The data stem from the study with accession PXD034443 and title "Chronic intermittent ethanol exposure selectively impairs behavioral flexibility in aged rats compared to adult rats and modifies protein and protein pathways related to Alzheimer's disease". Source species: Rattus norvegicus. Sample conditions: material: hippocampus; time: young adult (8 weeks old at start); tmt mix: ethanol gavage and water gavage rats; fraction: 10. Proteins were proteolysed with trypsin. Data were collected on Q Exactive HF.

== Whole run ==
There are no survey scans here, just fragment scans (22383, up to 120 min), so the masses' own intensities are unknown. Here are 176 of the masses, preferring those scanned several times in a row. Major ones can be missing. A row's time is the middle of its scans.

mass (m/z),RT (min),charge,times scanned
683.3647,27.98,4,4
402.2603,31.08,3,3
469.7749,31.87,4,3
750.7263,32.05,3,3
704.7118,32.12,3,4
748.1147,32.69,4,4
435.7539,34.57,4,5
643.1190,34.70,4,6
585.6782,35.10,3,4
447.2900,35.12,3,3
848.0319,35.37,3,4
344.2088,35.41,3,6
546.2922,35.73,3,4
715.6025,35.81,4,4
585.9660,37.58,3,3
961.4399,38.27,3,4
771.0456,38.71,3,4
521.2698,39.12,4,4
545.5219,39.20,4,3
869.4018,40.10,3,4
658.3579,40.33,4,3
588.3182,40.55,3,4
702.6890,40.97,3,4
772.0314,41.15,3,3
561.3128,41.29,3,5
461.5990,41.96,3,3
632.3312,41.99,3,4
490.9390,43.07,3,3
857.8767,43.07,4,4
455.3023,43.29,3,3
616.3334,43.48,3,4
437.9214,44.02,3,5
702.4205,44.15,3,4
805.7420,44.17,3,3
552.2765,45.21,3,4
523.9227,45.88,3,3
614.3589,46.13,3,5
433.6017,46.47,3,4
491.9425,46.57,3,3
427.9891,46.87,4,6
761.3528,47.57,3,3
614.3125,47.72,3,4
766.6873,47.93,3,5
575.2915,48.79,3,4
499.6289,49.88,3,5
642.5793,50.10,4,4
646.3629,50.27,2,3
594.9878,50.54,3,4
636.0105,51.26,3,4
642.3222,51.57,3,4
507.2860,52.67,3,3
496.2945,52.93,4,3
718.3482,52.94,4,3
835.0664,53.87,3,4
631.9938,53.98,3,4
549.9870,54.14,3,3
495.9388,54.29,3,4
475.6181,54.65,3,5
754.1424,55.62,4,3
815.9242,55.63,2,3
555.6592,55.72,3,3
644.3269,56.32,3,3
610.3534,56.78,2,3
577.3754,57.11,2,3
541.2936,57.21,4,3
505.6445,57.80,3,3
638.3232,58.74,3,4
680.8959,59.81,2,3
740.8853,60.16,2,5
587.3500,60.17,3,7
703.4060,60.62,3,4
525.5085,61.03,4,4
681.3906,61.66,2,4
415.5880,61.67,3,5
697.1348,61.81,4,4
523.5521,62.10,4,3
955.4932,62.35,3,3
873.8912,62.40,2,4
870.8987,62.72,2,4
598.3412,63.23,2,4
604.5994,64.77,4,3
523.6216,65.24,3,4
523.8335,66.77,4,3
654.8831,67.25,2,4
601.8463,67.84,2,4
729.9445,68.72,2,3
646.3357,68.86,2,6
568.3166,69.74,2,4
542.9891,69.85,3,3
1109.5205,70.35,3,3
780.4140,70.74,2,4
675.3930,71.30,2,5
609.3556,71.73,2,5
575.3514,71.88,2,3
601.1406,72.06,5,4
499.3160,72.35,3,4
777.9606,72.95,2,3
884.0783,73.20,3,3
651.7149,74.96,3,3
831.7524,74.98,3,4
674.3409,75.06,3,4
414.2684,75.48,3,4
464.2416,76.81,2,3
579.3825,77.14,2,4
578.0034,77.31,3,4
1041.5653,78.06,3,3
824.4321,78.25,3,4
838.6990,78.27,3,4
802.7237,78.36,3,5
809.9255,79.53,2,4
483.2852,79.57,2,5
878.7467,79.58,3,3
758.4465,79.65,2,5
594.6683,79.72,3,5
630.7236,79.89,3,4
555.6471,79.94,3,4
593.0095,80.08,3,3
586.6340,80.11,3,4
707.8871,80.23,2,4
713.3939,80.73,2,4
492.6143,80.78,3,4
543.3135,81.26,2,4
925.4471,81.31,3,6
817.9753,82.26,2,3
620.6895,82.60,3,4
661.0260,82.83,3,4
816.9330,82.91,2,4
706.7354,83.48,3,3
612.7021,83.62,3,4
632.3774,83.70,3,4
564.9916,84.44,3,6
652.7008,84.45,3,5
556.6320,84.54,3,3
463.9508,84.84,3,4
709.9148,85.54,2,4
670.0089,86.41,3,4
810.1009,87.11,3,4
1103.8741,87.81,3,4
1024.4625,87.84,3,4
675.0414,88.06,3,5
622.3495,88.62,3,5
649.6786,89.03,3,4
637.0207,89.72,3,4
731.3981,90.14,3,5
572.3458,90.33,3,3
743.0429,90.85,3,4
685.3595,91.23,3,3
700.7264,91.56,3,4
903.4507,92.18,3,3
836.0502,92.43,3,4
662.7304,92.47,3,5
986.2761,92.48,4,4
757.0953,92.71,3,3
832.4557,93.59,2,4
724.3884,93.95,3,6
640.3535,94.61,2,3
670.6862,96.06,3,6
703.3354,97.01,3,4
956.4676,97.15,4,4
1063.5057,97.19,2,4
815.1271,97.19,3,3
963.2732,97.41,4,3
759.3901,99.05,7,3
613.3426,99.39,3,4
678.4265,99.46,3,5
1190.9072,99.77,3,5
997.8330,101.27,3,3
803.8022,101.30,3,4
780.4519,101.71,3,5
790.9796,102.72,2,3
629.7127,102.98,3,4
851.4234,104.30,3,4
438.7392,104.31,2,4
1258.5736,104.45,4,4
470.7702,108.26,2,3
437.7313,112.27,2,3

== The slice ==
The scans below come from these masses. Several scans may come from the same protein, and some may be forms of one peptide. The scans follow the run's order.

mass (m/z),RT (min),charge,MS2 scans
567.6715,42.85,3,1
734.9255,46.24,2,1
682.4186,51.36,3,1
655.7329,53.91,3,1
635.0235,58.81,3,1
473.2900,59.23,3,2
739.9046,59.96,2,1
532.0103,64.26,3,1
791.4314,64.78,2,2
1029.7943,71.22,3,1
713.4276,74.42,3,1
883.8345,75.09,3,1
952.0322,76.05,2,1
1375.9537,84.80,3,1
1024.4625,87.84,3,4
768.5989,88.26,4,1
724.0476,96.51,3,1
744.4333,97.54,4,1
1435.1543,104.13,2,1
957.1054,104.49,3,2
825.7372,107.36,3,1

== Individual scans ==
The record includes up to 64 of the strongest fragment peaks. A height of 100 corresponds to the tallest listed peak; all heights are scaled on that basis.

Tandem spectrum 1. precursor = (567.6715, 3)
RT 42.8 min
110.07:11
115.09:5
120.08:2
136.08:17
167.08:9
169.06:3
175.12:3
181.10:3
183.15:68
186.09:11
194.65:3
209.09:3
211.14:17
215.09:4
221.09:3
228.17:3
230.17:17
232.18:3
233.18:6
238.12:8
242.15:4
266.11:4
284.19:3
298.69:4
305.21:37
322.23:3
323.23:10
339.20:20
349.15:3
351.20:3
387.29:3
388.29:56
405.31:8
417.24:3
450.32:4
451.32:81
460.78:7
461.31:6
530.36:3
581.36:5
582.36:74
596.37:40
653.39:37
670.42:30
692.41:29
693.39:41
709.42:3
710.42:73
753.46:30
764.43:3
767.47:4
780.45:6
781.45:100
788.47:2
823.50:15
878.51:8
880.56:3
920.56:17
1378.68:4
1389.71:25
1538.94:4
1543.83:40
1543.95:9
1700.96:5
Fragment assignments:
y1 451.32
y2 582.36
y3 710.42
y4 823.50
y5 920.56
y5++ 460.78
b2 596.37
b2++ 298.69
b3 653.39
b4 781.45
b5 878.51
y3-H2O 692.41
y3-NH3 693.39
b4-NH3 764.43
a1 405.31
a4 753.46
int. PI-CO 183.15
int. GQ 186.09
int. PI 211.14
int. YG 221.09
int. IQ 242.15
int. QPI 339.20
int. YGQ 349.15
imm Y 136.08
tag ion 305.21
Best match: K[TMTpro]YGQPIQMK[TMTpro]
Estimated confidence: fairly high
From: Heat shock 70 kDa protein 4L (Hspa4l, F7F2F3)

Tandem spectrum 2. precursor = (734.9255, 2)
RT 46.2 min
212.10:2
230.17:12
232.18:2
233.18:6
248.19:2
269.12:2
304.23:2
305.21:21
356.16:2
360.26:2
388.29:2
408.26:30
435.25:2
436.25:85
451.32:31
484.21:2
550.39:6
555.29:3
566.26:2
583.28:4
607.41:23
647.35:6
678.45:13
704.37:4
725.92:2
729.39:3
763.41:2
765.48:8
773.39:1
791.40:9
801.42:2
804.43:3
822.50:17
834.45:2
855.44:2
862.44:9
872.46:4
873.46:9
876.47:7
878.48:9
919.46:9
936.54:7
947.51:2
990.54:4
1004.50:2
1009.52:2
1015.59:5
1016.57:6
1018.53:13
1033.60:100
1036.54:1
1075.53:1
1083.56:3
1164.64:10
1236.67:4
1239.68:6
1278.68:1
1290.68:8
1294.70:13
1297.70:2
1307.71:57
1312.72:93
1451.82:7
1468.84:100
Fragment assignments:
y1 451.32
y2 550.39
y3 607.41
y4 678.45
y5 765.48
y6 822.50
y7 936.54
y8 1033.60
b1 436.25
b3 647.35
b4 704.37
b5 791.40
b6 862.44
b7 919.46
b8 1018.53
y8-H2O 1015.59
y8-NH3 1016.57
b5-H2O 773.39
a1 408.26
a5 763.41
a6 834.45
a8 990.54
prec-H2O++ 725.92
prec 1468.84
int. PN 212.10
int. PNG 269.12
int. PNGS 356.16
int. PNGSAG 484.21
tag ion 305.21
Best match: [TMTpro]-MPNGSAGVK[TMTpro]
Estimated confidence: high
From: Heat shock 70 kDa protein 4L (Hspa4l, F7F2F3)

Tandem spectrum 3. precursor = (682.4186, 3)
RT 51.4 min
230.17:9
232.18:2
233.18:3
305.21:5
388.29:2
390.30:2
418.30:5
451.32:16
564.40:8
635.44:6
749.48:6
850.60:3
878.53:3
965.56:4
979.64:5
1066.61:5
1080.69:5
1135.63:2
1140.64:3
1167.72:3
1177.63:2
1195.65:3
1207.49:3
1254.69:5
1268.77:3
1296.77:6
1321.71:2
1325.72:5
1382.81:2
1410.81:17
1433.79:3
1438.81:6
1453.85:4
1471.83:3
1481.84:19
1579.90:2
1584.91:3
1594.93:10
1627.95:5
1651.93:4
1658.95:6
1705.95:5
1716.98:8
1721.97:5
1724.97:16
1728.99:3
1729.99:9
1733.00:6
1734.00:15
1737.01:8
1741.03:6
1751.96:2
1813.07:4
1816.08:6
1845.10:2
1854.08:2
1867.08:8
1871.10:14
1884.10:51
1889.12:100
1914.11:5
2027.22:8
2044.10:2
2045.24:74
Fragment assignments:
y1 451.32
y2 564.40
y3 635.44
y4 749.48
y5 878.53
y6 965.56
y7 1066.61
y8 1195.65
y9 1627.95
b1 418.30
b2 850.60
b3 979.64
b4 1080.69
b5 1167.72
b6 1296.77
b7 1410.81
b8 1481.84
b9 1594.93
y8-H2O 1177.63
a1 390.30
a6 1268.77
a7 1382.81
a8 1453.85
prec 2045.24
tag ion 305.21
Best match: [TMTpro]-LK[TMTpro]ETSENALK[TMTpro]
Estimated confidence: high
From: Heat shock 70 kDa protein 4L (Hspa4l, F7F2F3)

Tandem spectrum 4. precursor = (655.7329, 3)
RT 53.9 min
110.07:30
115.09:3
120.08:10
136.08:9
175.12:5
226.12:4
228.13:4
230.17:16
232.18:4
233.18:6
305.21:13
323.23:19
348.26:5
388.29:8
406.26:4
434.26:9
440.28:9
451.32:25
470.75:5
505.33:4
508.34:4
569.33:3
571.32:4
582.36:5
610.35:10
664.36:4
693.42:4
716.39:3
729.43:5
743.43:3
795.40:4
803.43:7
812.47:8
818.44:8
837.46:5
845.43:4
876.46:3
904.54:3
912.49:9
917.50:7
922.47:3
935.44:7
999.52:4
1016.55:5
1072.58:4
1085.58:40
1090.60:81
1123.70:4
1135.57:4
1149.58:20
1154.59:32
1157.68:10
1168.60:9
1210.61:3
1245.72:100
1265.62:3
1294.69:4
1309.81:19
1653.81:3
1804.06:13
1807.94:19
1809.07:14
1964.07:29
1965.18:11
Fragment assignments:
y1 451.32
y3 743.43
b5 1123.70
b7++ 693.42
prec 1965.18
imm Y 136.08
tag ion 305.21
Best match: [TMTpro]-DK[TMTpro]LGTVYEK[TMTpro]
Estimated confidence: fairly high
From: Heat shock 70 kDa protein 4L (Hspa4l, F7F2F3)

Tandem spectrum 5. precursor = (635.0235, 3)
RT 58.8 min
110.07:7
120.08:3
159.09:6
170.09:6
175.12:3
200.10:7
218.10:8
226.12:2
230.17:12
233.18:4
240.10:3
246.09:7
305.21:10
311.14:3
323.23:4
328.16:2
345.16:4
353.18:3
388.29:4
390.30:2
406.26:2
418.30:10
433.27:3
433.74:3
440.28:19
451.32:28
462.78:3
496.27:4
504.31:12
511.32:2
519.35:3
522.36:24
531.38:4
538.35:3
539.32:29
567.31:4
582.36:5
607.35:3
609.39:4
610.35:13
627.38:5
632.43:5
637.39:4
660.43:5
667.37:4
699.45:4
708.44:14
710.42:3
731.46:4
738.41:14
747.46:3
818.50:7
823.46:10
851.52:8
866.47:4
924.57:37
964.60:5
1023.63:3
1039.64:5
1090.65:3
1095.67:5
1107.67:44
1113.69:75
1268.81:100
Fragment assignments:
y1 451.32
y2 522.36
y3 708.44
y4 823.46
b2 539.32
b3 610.35
b4 738.41
b5 866.47
a2 511.32
a3 582.36
a4 710.42
int. AQQ 328.16
imm W 159.09
tag ion 305.21
Best match: [TMTpro]-AYAQQLTDWAK[TMTpro]
Estimated confidence: high
From: Protein kinase C and casein kinase substrate in neurons protein 1 (Pacsin1, Q9Z0W5)

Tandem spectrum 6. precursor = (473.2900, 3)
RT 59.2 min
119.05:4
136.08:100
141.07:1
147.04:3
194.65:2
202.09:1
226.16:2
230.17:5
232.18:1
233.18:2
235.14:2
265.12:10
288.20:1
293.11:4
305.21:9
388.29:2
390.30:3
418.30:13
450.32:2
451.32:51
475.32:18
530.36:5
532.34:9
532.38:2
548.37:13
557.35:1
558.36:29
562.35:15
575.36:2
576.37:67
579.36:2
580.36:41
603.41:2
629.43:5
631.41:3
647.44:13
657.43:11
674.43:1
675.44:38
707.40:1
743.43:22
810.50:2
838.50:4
Against scan 4, this peptide measures about 547.33 Da lighter. The peaks in common include that scan's y1 and y3. Moved by the same mass: that scan's b5 to 576.37 (b3 here).
Fragment assignments:
y1 451.32
y1++ 226.16
y2 580.36
y3 743.43
b1 418.30
b2 475.32
b3 576.37
b4 675.44
b5 838.50
y2-H2O 562.35
b3-H2O 558.36
b4-H2O 657.43
a1 390.30
a3 548.37
a4 647.44
a5 810.50
int. YE-CO 265.12
int. YE 293.11
imm Y 136.08
tag ion 305.21
Best match: [TMTpro]-LGTVYEK[TMTpro]
Estimated confidence: high
From: Heat shock 70 kDa protein 4L (Hspa4l, F7F2F3)

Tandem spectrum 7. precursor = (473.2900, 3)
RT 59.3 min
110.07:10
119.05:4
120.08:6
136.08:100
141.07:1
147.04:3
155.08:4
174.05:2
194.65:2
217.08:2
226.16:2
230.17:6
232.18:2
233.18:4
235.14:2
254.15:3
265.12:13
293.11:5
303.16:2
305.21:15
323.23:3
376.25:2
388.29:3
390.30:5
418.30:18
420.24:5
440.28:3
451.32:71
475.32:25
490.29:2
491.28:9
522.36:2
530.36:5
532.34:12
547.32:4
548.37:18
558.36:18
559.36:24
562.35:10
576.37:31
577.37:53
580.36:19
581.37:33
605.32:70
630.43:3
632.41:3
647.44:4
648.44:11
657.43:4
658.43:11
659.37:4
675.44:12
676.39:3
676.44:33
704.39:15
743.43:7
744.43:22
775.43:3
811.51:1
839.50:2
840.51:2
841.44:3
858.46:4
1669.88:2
Same precursor as scan 6 and at about the same time. The peaks in common include scan 6's b1, b2, b3, b4, y1, y1++, y2 and y3.
Fragment assignments:
y1 451.32
y1++ 226.16
y2 580.36
y3 743.43
b1 418.30
b2 475.32
b3 576.37
b4 675.44
y2-H2O 562.35
b3-H2O 558.36
b4-H2O 657.43
a1 390.30
a3 548.37
a4 647.44
int. YE-CO 265.12
int. YE 293.11
imm Y 136.08
tag ion 305.21
Best match: [TMTpro]-LGTVYEK[TMTpro]
Estimated confidence: high
From: Heat shock 70 kDa protein 4L (Hspa4l, F7F2F3)

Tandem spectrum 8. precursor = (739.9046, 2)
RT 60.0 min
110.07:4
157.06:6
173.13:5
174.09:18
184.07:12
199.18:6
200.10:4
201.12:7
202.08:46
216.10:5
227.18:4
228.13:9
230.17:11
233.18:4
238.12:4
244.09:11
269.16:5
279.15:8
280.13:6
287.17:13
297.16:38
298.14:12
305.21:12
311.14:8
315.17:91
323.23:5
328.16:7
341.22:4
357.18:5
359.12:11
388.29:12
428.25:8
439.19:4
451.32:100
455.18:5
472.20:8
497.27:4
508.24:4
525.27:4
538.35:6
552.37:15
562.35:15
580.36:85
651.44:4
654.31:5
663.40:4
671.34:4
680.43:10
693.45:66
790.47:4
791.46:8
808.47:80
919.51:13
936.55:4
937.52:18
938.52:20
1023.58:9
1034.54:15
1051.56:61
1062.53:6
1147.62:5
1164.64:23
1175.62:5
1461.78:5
Fragment assignments:
y1 451.32
y2 580.36
y3 693.45
y4 808.47
y5 937.52
y6 1051.56
y7 1164.64
b2 202.08
b3 315.17
b4 428.25
b6 671.34
y2-H2O 562.35
y4-H2O 790.47
y5-H2O 919.51
y6-NH3 1034.54
y7-NH3 1147.62
b2-H2O 184.07
b3-H2O 297.16
b3-NH3 298.14
b5-NH3 525.27
b6-NH3 654.31
a2 174.09
a3 287.17
int. SL-CO 173.13
int. LL-CO 199.18
int. SL 201.12
int. NE-CO 216.10
int. LL 227.18
int. LN 228.13
int. NE 244.09
int. LLN 341.22
int. LNE 357.18
int. NED 359.12
int. LNED 472.20
tag ion 305.21
y5 iso1 938.52
Best match: NSLLNEDLEK[TMTpro]
Estimated confidence: high
From: Protein kinase C and casein kinase substrate in neurons protein 1 (Pacsin1, Q9Z0W5)

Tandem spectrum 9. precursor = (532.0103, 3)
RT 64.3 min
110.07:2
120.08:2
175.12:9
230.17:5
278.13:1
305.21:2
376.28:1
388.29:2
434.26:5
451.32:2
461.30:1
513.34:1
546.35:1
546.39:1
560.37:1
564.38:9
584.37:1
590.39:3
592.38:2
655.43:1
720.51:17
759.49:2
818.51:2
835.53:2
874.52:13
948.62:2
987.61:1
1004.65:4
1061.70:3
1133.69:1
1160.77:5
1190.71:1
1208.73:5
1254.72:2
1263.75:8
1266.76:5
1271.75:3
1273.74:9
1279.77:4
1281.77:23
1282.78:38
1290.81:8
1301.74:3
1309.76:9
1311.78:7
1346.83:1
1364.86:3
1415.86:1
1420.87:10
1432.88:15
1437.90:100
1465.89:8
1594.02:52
Fragment assignments:
y1 175.12
y3 720.51
y4 835.53
y5 948.62
y6 1061.70
y7 1160.77
b1 434.26
b4 759.49
b5 874.52
b6 987.61
y2-NH3 590.39
y4-NH3 818.51
prec 1594.02
tag ion 305.21
Best match: [TMTpro]-EVLLDIK[TMTpro]R
Estimated confidence: high
From: Protein kinase C and casein kinase substrate in neurons protein 1 (Pacsin1, Q9Z0W5)

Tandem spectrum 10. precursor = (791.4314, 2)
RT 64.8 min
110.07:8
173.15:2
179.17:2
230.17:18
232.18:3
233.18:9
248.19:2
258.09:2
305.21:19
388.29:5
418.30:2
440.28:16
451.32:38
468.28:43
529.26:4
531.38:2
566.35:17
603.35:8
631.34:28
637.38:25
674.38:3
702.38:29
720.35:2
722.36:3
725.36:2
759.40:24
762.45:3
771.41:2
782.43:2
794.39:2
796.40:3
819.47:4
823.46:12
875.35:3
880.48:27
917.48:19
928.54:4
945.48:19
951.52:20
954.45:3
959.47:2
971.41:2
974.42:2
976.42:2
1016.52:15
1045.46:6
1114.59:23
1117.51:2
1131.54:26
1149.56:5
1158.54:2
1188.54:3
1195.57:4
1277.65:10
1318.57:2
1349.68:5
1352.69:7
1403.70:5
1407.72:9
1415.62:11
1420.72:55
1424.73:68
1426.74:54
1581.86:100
Fragment assignments:
y1 451.32
y2 566.35
y3 637.38
y4 823.46
y5 880.48
y6 951.52
y7 1114.59
b1 468.28
b2 631.34
b3 702.38
b4 759.40
b5 945.48
b6 1016.52
b7 1131.54
a1 440.28
a2 603.35
a3 674.38
a5 917.48
prec-H2O++ 782.43
prec 1581.86
tag ion 305.21
Best match: [TMTpro]-YYAGWADK[TMTpro]
Estimated confidence: high
From: Aldehyde dehydrogenase, mitochondrial (Aldh2, P11884) (or a close relative)

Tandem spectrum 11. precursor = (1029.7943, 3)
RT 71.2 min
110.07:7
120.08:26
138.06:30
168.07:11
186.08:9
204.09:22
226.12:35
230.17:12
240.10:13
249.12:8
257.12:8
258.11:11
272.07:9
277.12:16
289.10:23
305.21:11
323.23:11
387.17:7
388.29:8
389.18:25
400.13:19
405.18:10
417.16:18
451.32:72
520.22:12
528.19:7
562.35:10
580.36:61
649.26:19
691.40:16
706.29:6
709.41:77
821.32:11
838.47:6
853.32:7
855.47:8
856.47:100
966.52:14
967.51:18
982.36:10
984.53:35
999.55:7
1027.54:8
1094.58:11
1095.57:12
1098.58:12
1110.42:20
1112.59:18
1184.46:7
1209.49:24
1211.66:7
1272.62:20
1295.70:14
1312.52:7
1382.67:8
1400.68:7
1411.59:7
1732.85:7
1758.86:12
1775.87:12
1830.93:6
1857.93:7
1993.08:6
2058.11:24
Fragment assignments:
y1 451.32
y2 580.36
y3 709.41
y4 856.47
y5 984.53
y6 1112.59
y7 1272.62
y8 1400.68
y11 1775.87
b10 1184.46
b11 1312.52
b12 1411.59
y2-H2O 562.35
y3-H2O 691.40
y4-H2O 838.47
y5-H2O 966.52
y5-NH3 967.51
y6-H2O 1094.58
y6-NH3 1095.57
y8-H2O 1382.67
int. PQ 226.12
int. EQ-H2O 240.10
int. FE-CO 249.12
int. QQ 257.12
int. EQ 258.11
int. FE 277.12
int. QC[Carbamidomethyl] 289.10
int. FEQ-H2O 387.17
int. PQY 389.18
int. FEQ 405.18
int. QC[Carbamidomethyl]Q 417.16
imm F 120.08
tag ion 305.21
Best match: TTPQYM[Oxidation]EGMEQVFEQC[Carbamidomethyl]QQFEEK[TMTpro]
Estimated confidence: low
Close rivals: TTPQYMEGM[Oxidation]EQVFEQC[Carbamidomethyl]QQFEEK[TMTpro], low
The peaks do not settle the modification site.
From: Protein kinase C and casein kinase substrate in neurons protein 1 (Pacsin1, Q9Z0W5)

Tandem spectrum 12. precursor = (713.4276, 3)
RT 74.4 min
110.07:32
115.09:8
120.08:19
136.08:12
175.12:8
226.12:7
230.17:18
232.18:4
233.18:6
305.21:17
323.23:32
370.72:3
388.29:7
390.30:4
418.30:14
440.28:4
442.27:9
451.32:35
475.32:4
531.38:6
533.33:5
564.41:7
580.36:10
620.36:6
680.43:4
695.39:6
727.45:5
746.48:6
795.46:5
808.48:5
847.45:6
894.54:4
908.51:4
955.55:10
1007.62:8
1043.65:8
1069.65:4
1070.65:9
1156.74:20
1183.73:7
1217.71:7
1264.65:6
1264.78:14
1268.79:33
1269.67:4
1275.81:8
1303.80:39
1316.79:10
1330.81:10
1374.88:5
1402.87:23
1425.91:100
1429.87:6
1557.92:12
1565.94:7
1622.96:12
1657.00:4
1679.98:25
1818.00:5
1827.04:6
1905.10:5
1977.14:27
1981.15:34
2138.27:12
Fragment assignments:
y1 451.32
y2 580.36
y3 695.39
y4 808.48
y5 955.55
b4 1070.65
b5 1183.73
b6 1330.81
prec 2138.27
imm F 120.08
tag ion 305.21
Best match: [TMTpro]-FK[TMTpro]GEIFLDEK[TMTpro]
Estimated confidence: fairly high
From: Peroxiredoxin-like 2A (Prxl2a, Q6AXX6)

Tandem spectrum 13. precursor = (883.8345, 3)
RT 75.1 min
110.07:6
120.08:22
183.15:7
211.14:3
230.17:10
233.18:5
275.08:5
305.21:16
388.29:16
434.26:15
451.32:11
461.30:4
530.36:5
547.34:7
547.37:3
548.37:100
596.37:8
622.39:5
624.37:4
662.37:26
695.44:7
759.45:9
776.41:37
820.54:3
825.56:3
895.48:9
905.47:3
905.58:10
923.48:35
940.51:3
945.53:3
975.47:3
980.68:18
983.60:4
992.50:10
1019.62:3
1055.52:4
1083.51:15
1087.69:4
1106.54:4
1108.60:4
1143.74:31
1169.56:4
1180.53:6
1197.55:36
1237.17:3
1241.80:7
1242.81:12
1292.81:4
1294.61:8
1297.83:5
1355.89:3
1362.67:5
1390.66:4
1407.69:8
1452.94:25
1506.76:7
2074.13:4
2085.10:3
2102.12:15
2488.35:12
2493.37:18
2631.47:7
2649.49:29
Fragment assignments:
y1 451.32
y2 548.37
y3 980.68
y4 1143.74
y5 1242.81
y6 1355.89
y7 1452.94
b1 434.26
b2 547.34
b3 662.37
b4 776.41
b5 923.48
b6 1083.51
b7 1197.55
b8 1294.61
b9 1407.69
b10 1506.76
b12 2102.12
y2-H2O 530.36
b5-H2O 905.47
b7-NH3 1180.53
b9-NH3 1390.66
b12-NH3 2085.10
a5 895.48
a6 1055.52
a7 1169.56
a12 2074.13
prec 2649.49
int. PI-CO 183.15
int. PI 211.14
int. C[Carbamidomethyl]N 275.08
int. YK[TMTpro] 596.37
int. VYK[TMTpro] 695.44
int. PIVYK[TMTpro] 905.58
imm F 120.08
tag ion 305.21
Best match: [TMTpro]-ELDNFC[Carbamidomethyl]NPIVYK[TMTpro]PK[TMTpro]
Estimated confidence: high
From: Heat shock 70 kDa protein 4L (Hspa4l, F7F2F3)

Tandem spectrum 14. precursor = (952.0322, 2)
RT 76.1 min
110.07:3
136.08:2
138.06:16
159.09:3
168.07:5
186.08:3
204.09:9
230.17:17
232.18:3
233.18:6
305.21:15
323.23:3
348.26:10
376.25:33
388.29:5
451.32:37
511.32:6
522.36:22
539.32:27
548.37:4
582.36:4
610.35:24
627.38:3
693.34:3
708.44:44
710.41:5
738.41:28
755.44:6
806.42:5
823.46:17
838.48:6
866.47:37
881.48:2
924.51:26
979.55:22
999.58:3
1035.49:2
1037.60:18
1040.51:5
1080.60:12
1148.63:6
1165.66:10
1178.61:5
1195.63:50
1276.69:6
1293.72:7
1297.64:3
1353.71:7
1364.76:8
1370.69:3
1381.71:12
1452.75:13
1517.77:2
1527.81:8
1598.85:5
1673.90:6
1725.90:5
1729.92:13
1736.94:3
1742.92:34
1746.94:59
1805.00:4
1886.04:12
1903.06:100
The same neutral mass as scan 5, in a different charge state, but 17 min later. Shared peaks include scan 5's b2, b3, b4, b5, y1, y2, y3 and y4.
Fragment assignments:
y1 451.32
y2 522.36
y3 708.44
y4 823.46
y5 924.51
y6 1037.60
y7 1165.66
y8 1293.72
y9 1364.76
y10 1527.81
b1 376.25
b2 539.32
b3 610.35
b4 738.41
b5 866.47
b6 979.55
b7 1080.60
b8 1195.63
b9 1381.71
b10 1452.75
y7-NH3 1148.63
y8-NH3 1276.69
b8-NH3 1178.61
a1 348.26
a2 511.32
a3 582.36
a4 710.41
a5 838.48
a9 1353.71
prec 1903.06
imm Y 136.08
imm W 159.09
tag ion 305.21
Best match: [TMTpro]-AYAQQLTDWAK[TMTpro]
Estimated confidence: high
From: Protein kinase C and casein kinase substrate in neurons protein 1 (Pacsin1, Q9Z0W5)

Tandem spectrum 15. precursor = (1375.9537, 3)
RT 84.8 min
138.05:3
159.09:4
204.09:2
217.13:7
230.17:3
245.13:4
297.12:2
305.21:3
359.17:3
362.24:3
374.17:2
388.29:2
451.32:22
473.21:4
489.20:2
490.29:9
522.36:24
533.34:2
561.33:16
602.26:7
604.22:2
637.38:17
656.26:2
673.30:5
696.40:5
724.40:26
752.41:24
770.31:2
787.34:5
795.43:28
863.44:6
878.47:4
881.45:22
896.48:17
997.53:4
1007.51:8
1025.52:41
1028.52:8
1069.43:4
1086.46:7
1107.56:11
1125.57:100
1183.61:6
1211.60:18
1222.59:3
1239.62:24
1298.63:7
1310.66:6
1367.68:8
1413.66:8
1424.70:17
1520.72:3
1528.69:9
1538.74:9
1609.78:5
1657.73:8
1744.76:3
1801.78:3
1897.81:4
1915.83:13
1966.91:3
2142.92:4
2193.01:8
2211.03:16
Fragment assignments:
y1 451.32
y2 522.36
y3 637.38
y4 752.41
y5 881.45
y6 1028.52
y7 1125.57
y8 1239.62
y9 1310.66
y10 1367.68
y11 1424.70
y12 1538.74
y13 1609.78
y17 1966.91
y19 2211.03
b1 362.24
b2 490.29
b3 561.33
b4 724.40
b5 795.43
b6 896.48
b7 1025.52
b8 1211.60
b9 1298.63
b10 1413.66
b11 1528.69
b12 1657.73
b13 1744.76
b14 1801.78
b15 1915.83
y5-H2O 863.44
y7-H2O 1107.56
y8-NH3 1222.59
y19-H2O 2193.01
b6-H2O 878.47
b7-H2O 1007.51
b15-H2O 1897.81
b17-NH3 2142.92
a3 533.34
a4 696.40
a7 997.53
a8 1183.61
int. PF-CO 217.13
int. PF 245.13
int. NPF 359.17
int. PFE 374.17
int. PFGGN 473.21
int. PFED 489.20
int. PFGGNE 602.26
int. PFEDD 604.22
imm W 159.09
tag ion 305.21
Best match: [TMTpro]-GQAYATEWSDDESGNPFGGNEANGGANPFEDDAK[TMTpro]
Estimated confidence: high
From: Protein kinase C and casein kinase substrate in neurons protein 1 (Pacsin1, Q9Z0W5)

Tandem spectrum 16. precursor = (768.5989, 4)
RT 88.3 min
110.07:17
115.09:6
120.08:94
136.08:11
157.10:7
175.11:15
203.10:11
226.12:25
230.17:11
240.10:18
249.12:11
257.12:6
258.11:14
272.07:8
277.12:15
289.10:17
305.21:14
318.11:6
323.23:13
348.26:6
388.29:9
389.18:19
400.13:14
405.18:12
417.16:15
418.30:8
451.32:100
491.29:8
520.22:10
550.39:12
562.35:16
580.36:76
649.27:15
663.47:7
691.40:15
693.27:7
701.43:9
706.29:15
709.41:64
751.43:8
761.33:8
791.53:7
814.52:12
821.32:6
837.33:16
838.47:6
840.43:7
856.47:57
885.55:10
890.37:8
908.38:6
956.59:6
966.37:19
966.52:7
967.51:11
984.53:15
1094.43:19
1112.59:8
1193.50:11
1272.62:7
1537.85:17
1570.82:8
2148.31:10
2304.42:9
Fragment assignments:
y1 451.32
y2 580.36
y3 709.41
y4 856.47
y5 984.53
y6 1112.59
y7 1272.62
b2 203.10
b8 908.38
y2-H2O 562.35
y3-H2O 691.40
y4-H2O 838.47
y5-H2O 966.52
y5-NH3 967.51
b8-H2O 890.37
a2 175.11
int. PQ 226.12
int. EQ-H2O 240.10
int. FE-CO 249.12
int. QQ 257.12
int. EQ 258.11
int. FE 277.12
int. QC[Carbamidomethyl] 289.10
int. MEG 318.11
int. PQY 389.18
int. FEQ 405.18
int. QC[Carbamidomethyl]Q 417.16
int. PQYM 520.22
int. PQYME 649.27
int. PQYMEG 706.29
imm F 120.08
imm Y 136.08
tag ion 305.21
Best match: TTPQYMEGMEQVFEQC[Carbamidomethyl]QQFEEK[TMTpro]
Estimated confidence: fairly high
From: Protein kinase C and casein kinase substrate in neurons protein 1 (Pacsin1, Q9Z0W5)

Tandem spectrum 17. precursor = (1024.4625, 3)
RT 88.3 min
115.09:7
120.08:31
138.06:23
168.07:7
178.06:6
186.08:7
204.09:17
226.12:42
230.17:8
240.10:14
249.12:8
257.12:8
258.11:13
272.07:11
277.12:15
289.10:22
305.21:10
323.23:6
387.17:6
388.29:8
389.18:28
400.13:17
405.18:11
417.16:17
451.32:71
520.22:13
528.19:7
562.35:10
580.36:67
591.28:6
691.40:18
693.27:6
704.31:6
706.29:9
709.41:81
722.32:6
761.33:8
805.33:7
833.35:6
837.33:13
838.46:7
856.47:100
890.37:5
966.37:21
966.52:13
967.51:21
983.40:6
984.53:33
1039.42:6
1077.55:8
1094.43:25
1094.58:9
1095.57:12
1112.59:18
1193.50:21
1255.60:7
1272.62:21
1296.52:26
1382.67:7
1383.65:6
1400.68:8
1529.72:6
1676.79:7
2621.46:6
The same neutral mass as scan 16, at another charge and at about the same time. Recurring here: that scan's y1, y2, y3, y4, y5, y6 and y7.
Fragment assignments:
y1 451.32
y2 580.36
y3 709.41
y4 856.47
y5 984.53
y6 1112.59
y7 1272.62
y8 1400.68
y9 1529.72
y10 1676.79
b5 591.28
b6 722.32
b9 1039.42
b11 1296.52
y2-H2O 562.35
y3-H2O 691.40
y4-H2O 838.46
y5-H2O 966.52
y5-NH3 967.51
y6-H2O 1094.58
y6-NH3 1095.57
y7-NH3 1255.60
y8-H2O 1382.67
y8-NH3 1383.65
b6-H2O 704.31
b7-H2O 833.35
b8-H2O 890.37
int. PQ 226.12
int. EQ-H2O 240.10
int. FE-CO 249.12
int. QQ 257.12
int. EQ 258.11
int. FE 277.12
int. QC[Carbamidomethyl] 289.10
int. FEQ-H2O 387.17
int. PQY 389.18
int. FEQ 405.18
int. QC[Carbamidomethyl]Q 417.16
int. PQYM 520.22
imm F 120.08
tag ion 305.21
Best match: TTPQYMEGMEQVFEQC[Carbamidomethyl]QQFEEK[TMTpro]
Estimated confidence: high
From: Protein kinase C and casein kinase substrate in neurons protein 1 (Pacsin1, Q9Z0W5)

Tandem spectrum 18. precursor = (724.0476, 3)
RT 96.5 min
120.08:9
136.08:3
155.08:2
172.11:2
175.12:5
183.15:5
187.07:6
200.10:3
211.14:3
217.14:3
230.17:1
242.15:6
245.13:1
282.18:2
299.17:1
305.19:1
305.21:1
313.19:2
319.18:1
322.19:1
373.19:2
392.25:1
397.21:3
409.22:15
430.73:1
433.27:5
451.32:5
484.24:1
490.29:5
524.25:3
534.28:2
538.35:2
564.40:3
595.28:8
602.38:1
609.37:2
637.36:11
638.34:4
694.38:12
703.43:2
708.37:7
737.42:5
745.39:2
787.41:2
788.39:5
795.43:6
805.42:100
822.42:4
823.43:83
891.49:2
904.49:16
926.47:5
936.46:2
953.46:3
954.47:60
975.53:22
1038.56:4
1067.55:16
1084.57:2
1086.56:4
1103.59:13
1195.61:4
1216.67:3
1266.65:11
Fragment assignments:
y1 175.12
y2 322.19
y3 409.22
y4 524.25
y5 595.28
y6 708.37
y7 805.42
y8 904.49
y9 975.53
y10 1103.59
y11 1216.67
b1 433.27
b2 490.29
b3 637.36
b4 694.38
b5 823.43
b6 954.47
b7 1067.55
b8 1195.61
b9 1266.65
y7-H2O 787.41
y7-NH3 788.39
y10-NH3 1086.56
b6-H2O 936.46
a3 609.37
a5 795.43
a6 926.47
int. QA-CO 172.11
int. PL-CO 183.15
int. GE 187.07
int. QA 200.10
int. PL 211.14
int. ML-CO 217.14
int. LQ 242.15
int. ML 245.13
int. PLA 282.18
int. QAV 299.17
int. LQA 313.19
int. MLQ 373.19
int. PLAD 397.21
int. PLADS 484.24
imm F 120.08
tag ion 305.21
Best match: [TMTpro]-QGFGEMLQAVPLADSFR
Estimated confidence: high
From: DNA repair nuclease/redox regulator APEX1 (Apex1, P43138)

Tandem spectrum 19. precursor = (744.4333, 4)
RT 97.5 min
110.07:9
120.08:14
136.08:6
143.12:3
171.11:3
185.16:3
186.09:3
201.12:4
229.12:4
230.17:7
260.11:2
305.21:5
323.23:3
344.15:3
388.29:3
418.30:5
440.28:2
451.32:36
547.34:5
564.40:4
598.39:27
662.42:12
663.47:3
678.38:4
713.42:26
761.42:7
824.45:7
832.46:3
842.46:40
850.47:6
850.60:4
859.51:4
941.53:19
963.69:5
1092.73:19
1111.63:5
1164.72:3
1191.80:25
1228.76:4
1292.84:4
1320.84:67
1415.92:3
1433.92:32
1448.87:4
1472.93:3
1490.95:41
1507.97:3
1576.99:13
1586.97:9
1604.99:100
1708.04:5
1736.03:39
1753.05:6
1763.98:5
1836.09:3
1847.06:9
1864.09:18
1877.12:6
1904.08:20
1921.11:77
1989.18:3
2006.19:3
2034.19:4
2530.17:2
Fragment assignments:
y1 451.32
y2 598.39
y3 713.42
y4 842.46
y5 941.53
y7 1111.63
b1 418.30
b2 850.60
b3 963.69
b4 1092.73
b5 1191.80
b6 1320.84
b7 1433.92
b8 1490.95
b9 1604.99
b10 1736.03
b11 1864.09
b12 1921.11
b13 2034.19
y4-H2O 824.45
b7-H2O 1415.92
b8-H2O 1472.93
b9-H2O 1586.97
b10-H2O++ 859.51
b11-NH3 1847.06
b12-NH3 1904.08
a6 1292.84
a9 1576.99
a10 1708.04
a11 1836.09
a13 2006.19
int. LG-CO 143.12
int. LG 171.11
int. QG 186.09
int. EV-CO 201.12
int. EV 229.12
int. MQ 260.11
int. VED 344.15
imm F 120.08
tag ion 305.21
Best match: [TMTpro]-LK[TMTpro]LEVELGNMQGLVEDFK[TMTpro]
Estimated confidence: high
From: Keratin, type II cytoskeletal 8 (Krt8, Q10758) (or a close relative)

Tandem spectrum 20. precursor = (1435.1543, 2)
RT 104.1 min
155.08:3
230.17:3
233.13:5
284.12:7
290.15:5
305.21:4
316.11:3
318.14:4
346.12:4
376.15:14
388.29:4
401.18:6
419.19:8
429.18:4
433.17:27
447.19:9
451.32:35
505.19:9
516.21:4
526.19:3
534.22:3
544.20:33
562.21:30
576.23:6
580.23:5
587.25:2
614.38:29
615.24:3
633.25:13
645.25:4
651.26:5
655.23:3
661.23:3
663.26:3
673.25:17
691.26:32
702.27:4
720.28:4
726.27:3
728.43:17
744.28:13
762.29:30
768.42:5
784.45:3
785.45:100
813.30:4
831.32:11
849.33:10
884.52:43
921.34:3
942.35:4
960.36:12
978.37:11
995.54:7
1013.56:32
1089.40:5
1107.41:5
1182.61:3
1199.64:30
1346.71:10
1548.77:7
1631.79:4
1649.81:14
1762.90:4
Fragment assignments:
y1 451.32
y2 614.38
y3 728.43
y4 785.45
y5 884.52
y6 1013.56
y7 1199.64
y8 1346.71
y10 1548.77
y11 1649.81
y12 1762.90
b3 284.12
b4 447.19
b5 562.21
b6 691.26
b7 762.29
b8 849.33
b9 978.37
b10 1107.41
y4-NH3 768.42
y6-H2O 995.54
y7-NH3 1182.61
y11-H2O 1631.79
b4-H2O 429.18
b5-H2O 544.20
b6-H2O 673.25
b7-H2O 744.28
b8-H2O 831.32
b9-H2O 960.36
b10-H2O 1089.40
a4 419.19
a5 534.22
a6 663.26
int. GP 155.08
int. DEA 316.11
int. GPY 318.14
int. SEE 346.12
int. PYD 376.15
int. GPYD 433.17
int. PYDE 505.19
int. PYDEA 576.23
tag ion 305.21
Best match: [Acetyl]-SGPYDEASEEITDSFWEVGNYK[TMTpro]
Estimated confidence: high
From: Protein kinase C and casein kinase substrate in neurons protein 1 (Pacsin1, Q9Z0W5)

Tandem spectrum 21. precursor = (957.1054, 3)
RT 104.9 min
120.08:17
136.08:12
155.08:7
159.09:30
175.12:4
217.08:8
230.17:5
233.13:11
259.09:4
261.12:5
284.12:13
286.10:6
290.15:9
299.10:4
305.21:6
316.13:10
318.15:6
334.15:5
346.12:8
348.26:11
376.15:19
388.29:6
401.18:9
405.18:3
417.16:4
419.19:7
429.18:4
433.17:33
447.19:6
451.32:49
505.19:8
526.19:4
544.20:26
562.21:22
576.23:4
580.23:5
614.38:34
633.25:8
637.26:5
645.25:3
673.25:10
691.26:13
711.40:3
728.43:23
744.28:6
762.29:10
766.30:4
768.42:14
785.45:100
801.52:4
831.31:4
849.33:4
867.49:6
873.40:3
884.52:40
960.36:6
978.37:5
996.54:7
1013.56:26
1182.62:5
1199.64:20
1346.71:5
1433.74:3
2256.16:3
The same neutral mass as scan 20, in a different charge state. Recurring here: scan 20's y1, y2, y3, y4, y5, y6, y7 and y8.
Fragment assignments:
y1 451.32
y2 614.38
y3 728.43
y4 785.45
y5 884.52
y6 1013.56
y7 1199.64
y8 1346.71
y9 1433.74
b3 284.12
b4 447.19
b5 562.21
b6 691.26
b7 762.29
b8 849.33
b9 978.37
y3-NH3 711.40
y4-NH3 768.42
y5-NH3 867.49
y6-NH3 996.54
y7-NH3 1182.62
b4-H2O 429.18
b5-H2O 544.20
b6-H2O 673.25
b7-H2O 744.28
b8-H2O 831.31
b9-H2O 960.36
a4 419.19
int. GP 155.08
int. SE 217.08
int. PY-CO 233.13
int. EE 259.09
int. PY 261.12
int. WE 316.13
int. GPY 318.15
int. FW 334.15
int. SEE 346.12
int. PYD 376.15
int. EASE 417.16
int. GPYD 433.17
int. PYDE 505.19
int. PYDEA 576.23
imm F 120.08
imm Y 136.08
imm W 159.09
tag ion 305.21
Best match: [Acetyl]-SGPYDEASEEITDSFWEVGNYK[TMTpro]
Estimated confidence: high
From: Protein kinase C and casein kinase substrate in neurons protein 1 (Pacsin1, Q9Z0W5)

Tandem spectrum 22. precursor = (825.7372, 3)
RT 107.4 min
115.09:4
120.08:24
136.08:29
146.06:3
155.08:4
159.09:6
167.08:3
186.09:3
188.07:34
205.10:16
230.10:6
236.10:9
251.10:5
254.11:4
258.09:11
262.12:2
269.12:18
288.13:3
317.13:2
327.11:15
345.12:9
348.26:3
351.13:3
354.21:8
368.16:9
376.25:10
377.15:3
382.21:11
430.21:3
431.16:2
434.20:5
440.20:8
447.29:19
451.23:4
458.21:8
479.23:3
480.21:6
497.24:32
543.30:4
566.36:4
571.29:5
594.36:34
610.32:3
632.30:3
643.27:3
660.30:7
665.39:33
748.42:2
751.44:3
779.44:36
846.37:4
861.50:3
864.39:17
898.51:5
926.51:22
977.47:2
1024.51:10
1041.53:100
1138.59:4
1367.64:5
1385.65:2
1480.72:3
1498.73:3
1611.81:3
Fragment assignments:
y1 205.10
y2 368.16
y7 864.39
y8 977.47
b1 376.25
b2 447.29
b3 594.36
b4 665.39
b5 779.44
b6 926.51
b7 1041.53
b8 1138.59
b10 1385.65
b11 1498.73
b12 1611.81
y7-H2O 846.37
b7-NH3 1024.51
b10-H2O 1367.64
b11-H2O 1480.72
a1 348.26
a3 566.36
a5 751.44
a6 898.51
int. PG 155.08
int. AN 186.09
int. PC[Carbamidomethyl]-CO 230.10
int. PC[Carbamidomethyl] 258.09
int. NF 262.12
int. PGN 269.12
int. PC[Carbamidomethyl]S-H2O 327.11
int. PC[Carbamidomethyl]S 345.12
int. NFD 377.15
int. LPGN 382.21
int. PC[Carbamidomethyl]SL 458.21
int. PGNLD 497.24
int. PC[Carbamidomethyl]SLL 571.29
int. PGNLDY 660.30
imm F 120.08
imm Y 136.08
imm W 159.09
Best match: [TMTpro]-AAFANFDPC[Carbamidomethyl]SLLPGNLDYW
Estimated confidence: high
From: Carbonic anhydrase 2 (Ca2, P27139)

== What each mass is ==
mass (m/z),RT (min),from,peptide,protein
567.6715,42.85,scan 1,K[TMTpro]YGQPIQMK[TMTpro],Hspa4l
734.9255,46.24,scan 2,[TMTpro]-MPNGSAGVK[TMTpro],Hspa4l
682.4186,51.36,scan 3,[TMTpro]-LK[TMTpro]ETSENALK[TMTpro],Hspa4l
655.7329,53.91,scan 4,[TMTpro]-DK[TMTpro]LGTVYEK[TMTpro],Hspa4l
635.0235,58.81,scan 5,[TMTpro]-AYAQQLTDWAK[TMTpro],Pacsin1
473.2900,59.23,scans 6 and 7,[TMTpro]-LGTVYEK[TMTpro],Hspa4l
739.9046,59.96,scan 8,NSLLNEDLEK[TMTpro],Pacsin1
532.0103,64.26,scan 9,[TMTpro]-EVLLDIK[TMTpro]R,Pacsin1
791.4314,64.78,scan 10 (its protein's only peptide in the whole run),[TMTpro]-YYAGWADK[TMTpro],Aldh2 (or a close relative) (rests on one peptide)
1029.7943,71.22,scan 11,TTPQYM[Oxidation]EGMEQVFEQC[Carbamidomethyl]QQFEEK[TMTpro] (site uncertain),Pacsin1
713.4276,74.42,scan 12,[TMTpro]-FK[TMTpro]GEIFLDEK[TMTpro],Prxl2a
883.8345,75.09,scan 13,[TMTpro]-ELDNFC[Carbamidomethyl]NPIVYK[TMTpro]PK[TMTpro],Hspa4l
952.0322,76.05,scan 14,[TMTpro]-AYAQQLTDWAK[TMTpro],Pacsin1
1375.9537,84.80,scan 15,[TMTpro]-GQAYATEWSDDESGNPFGGNEANGGANPFEDDAK[TMTpro],Pacsin1
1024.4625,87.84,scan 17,TTPQYMEGMEQVFEQC[Carbamidomethyl]QQFEEK[TMTpro],Pacsin1
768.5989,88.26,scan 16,TTPQYMEGMEQVFEQC[Carbamidomethyl]QQFEEK[TMTpro],Pacsin1
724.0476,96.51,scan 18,[TMTpro]-QGFGEMLQAVPLADSFR,Apex1
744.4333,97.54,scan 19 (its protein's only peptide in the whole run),[TMTpro]-LK[TMTpro]LEVELGNMQGLVEDFK[TMTpro],Krt8 (or a close relative) (rests on one peptide)
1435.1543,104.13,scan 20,[Acetyl]-SGPYDEASEEITDSFWEVGNYK[TMTpro],Pacsin1
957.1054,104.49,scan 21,[Acetyl]-SGPYDEASEEITDSFWEVGNYK[TMTpro],Pacsin1
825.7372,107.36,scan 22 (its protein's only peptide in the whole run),[TMTpro]-AAFANFDPC[Carbamidomethyl]SLLPGNLDYW,Ca2 (rests on one peptide)

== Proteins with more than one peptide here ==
- Scans 1, 2, 3, 4, 6, 7 and 13: 6 peptides of Heat shock 70 kDa protein 4L (Hspa4l, F7F2F3). These scans cover residues 273-281, 304-313, 812-820, 862-870 and 956-969 of its 1017 residues.
- Scans 5, 8, 9, 11, 14, 15, 16, 17, 20 and 21: 6 peptides of Protein kinase C and casein kinase substrate in neurons protein 1 (Pacsin1, Q9Z0W5). These scans cover residues 2-23, 52-62, 100-109, 216-237, 244-251 and 350-383 of its 441 residues.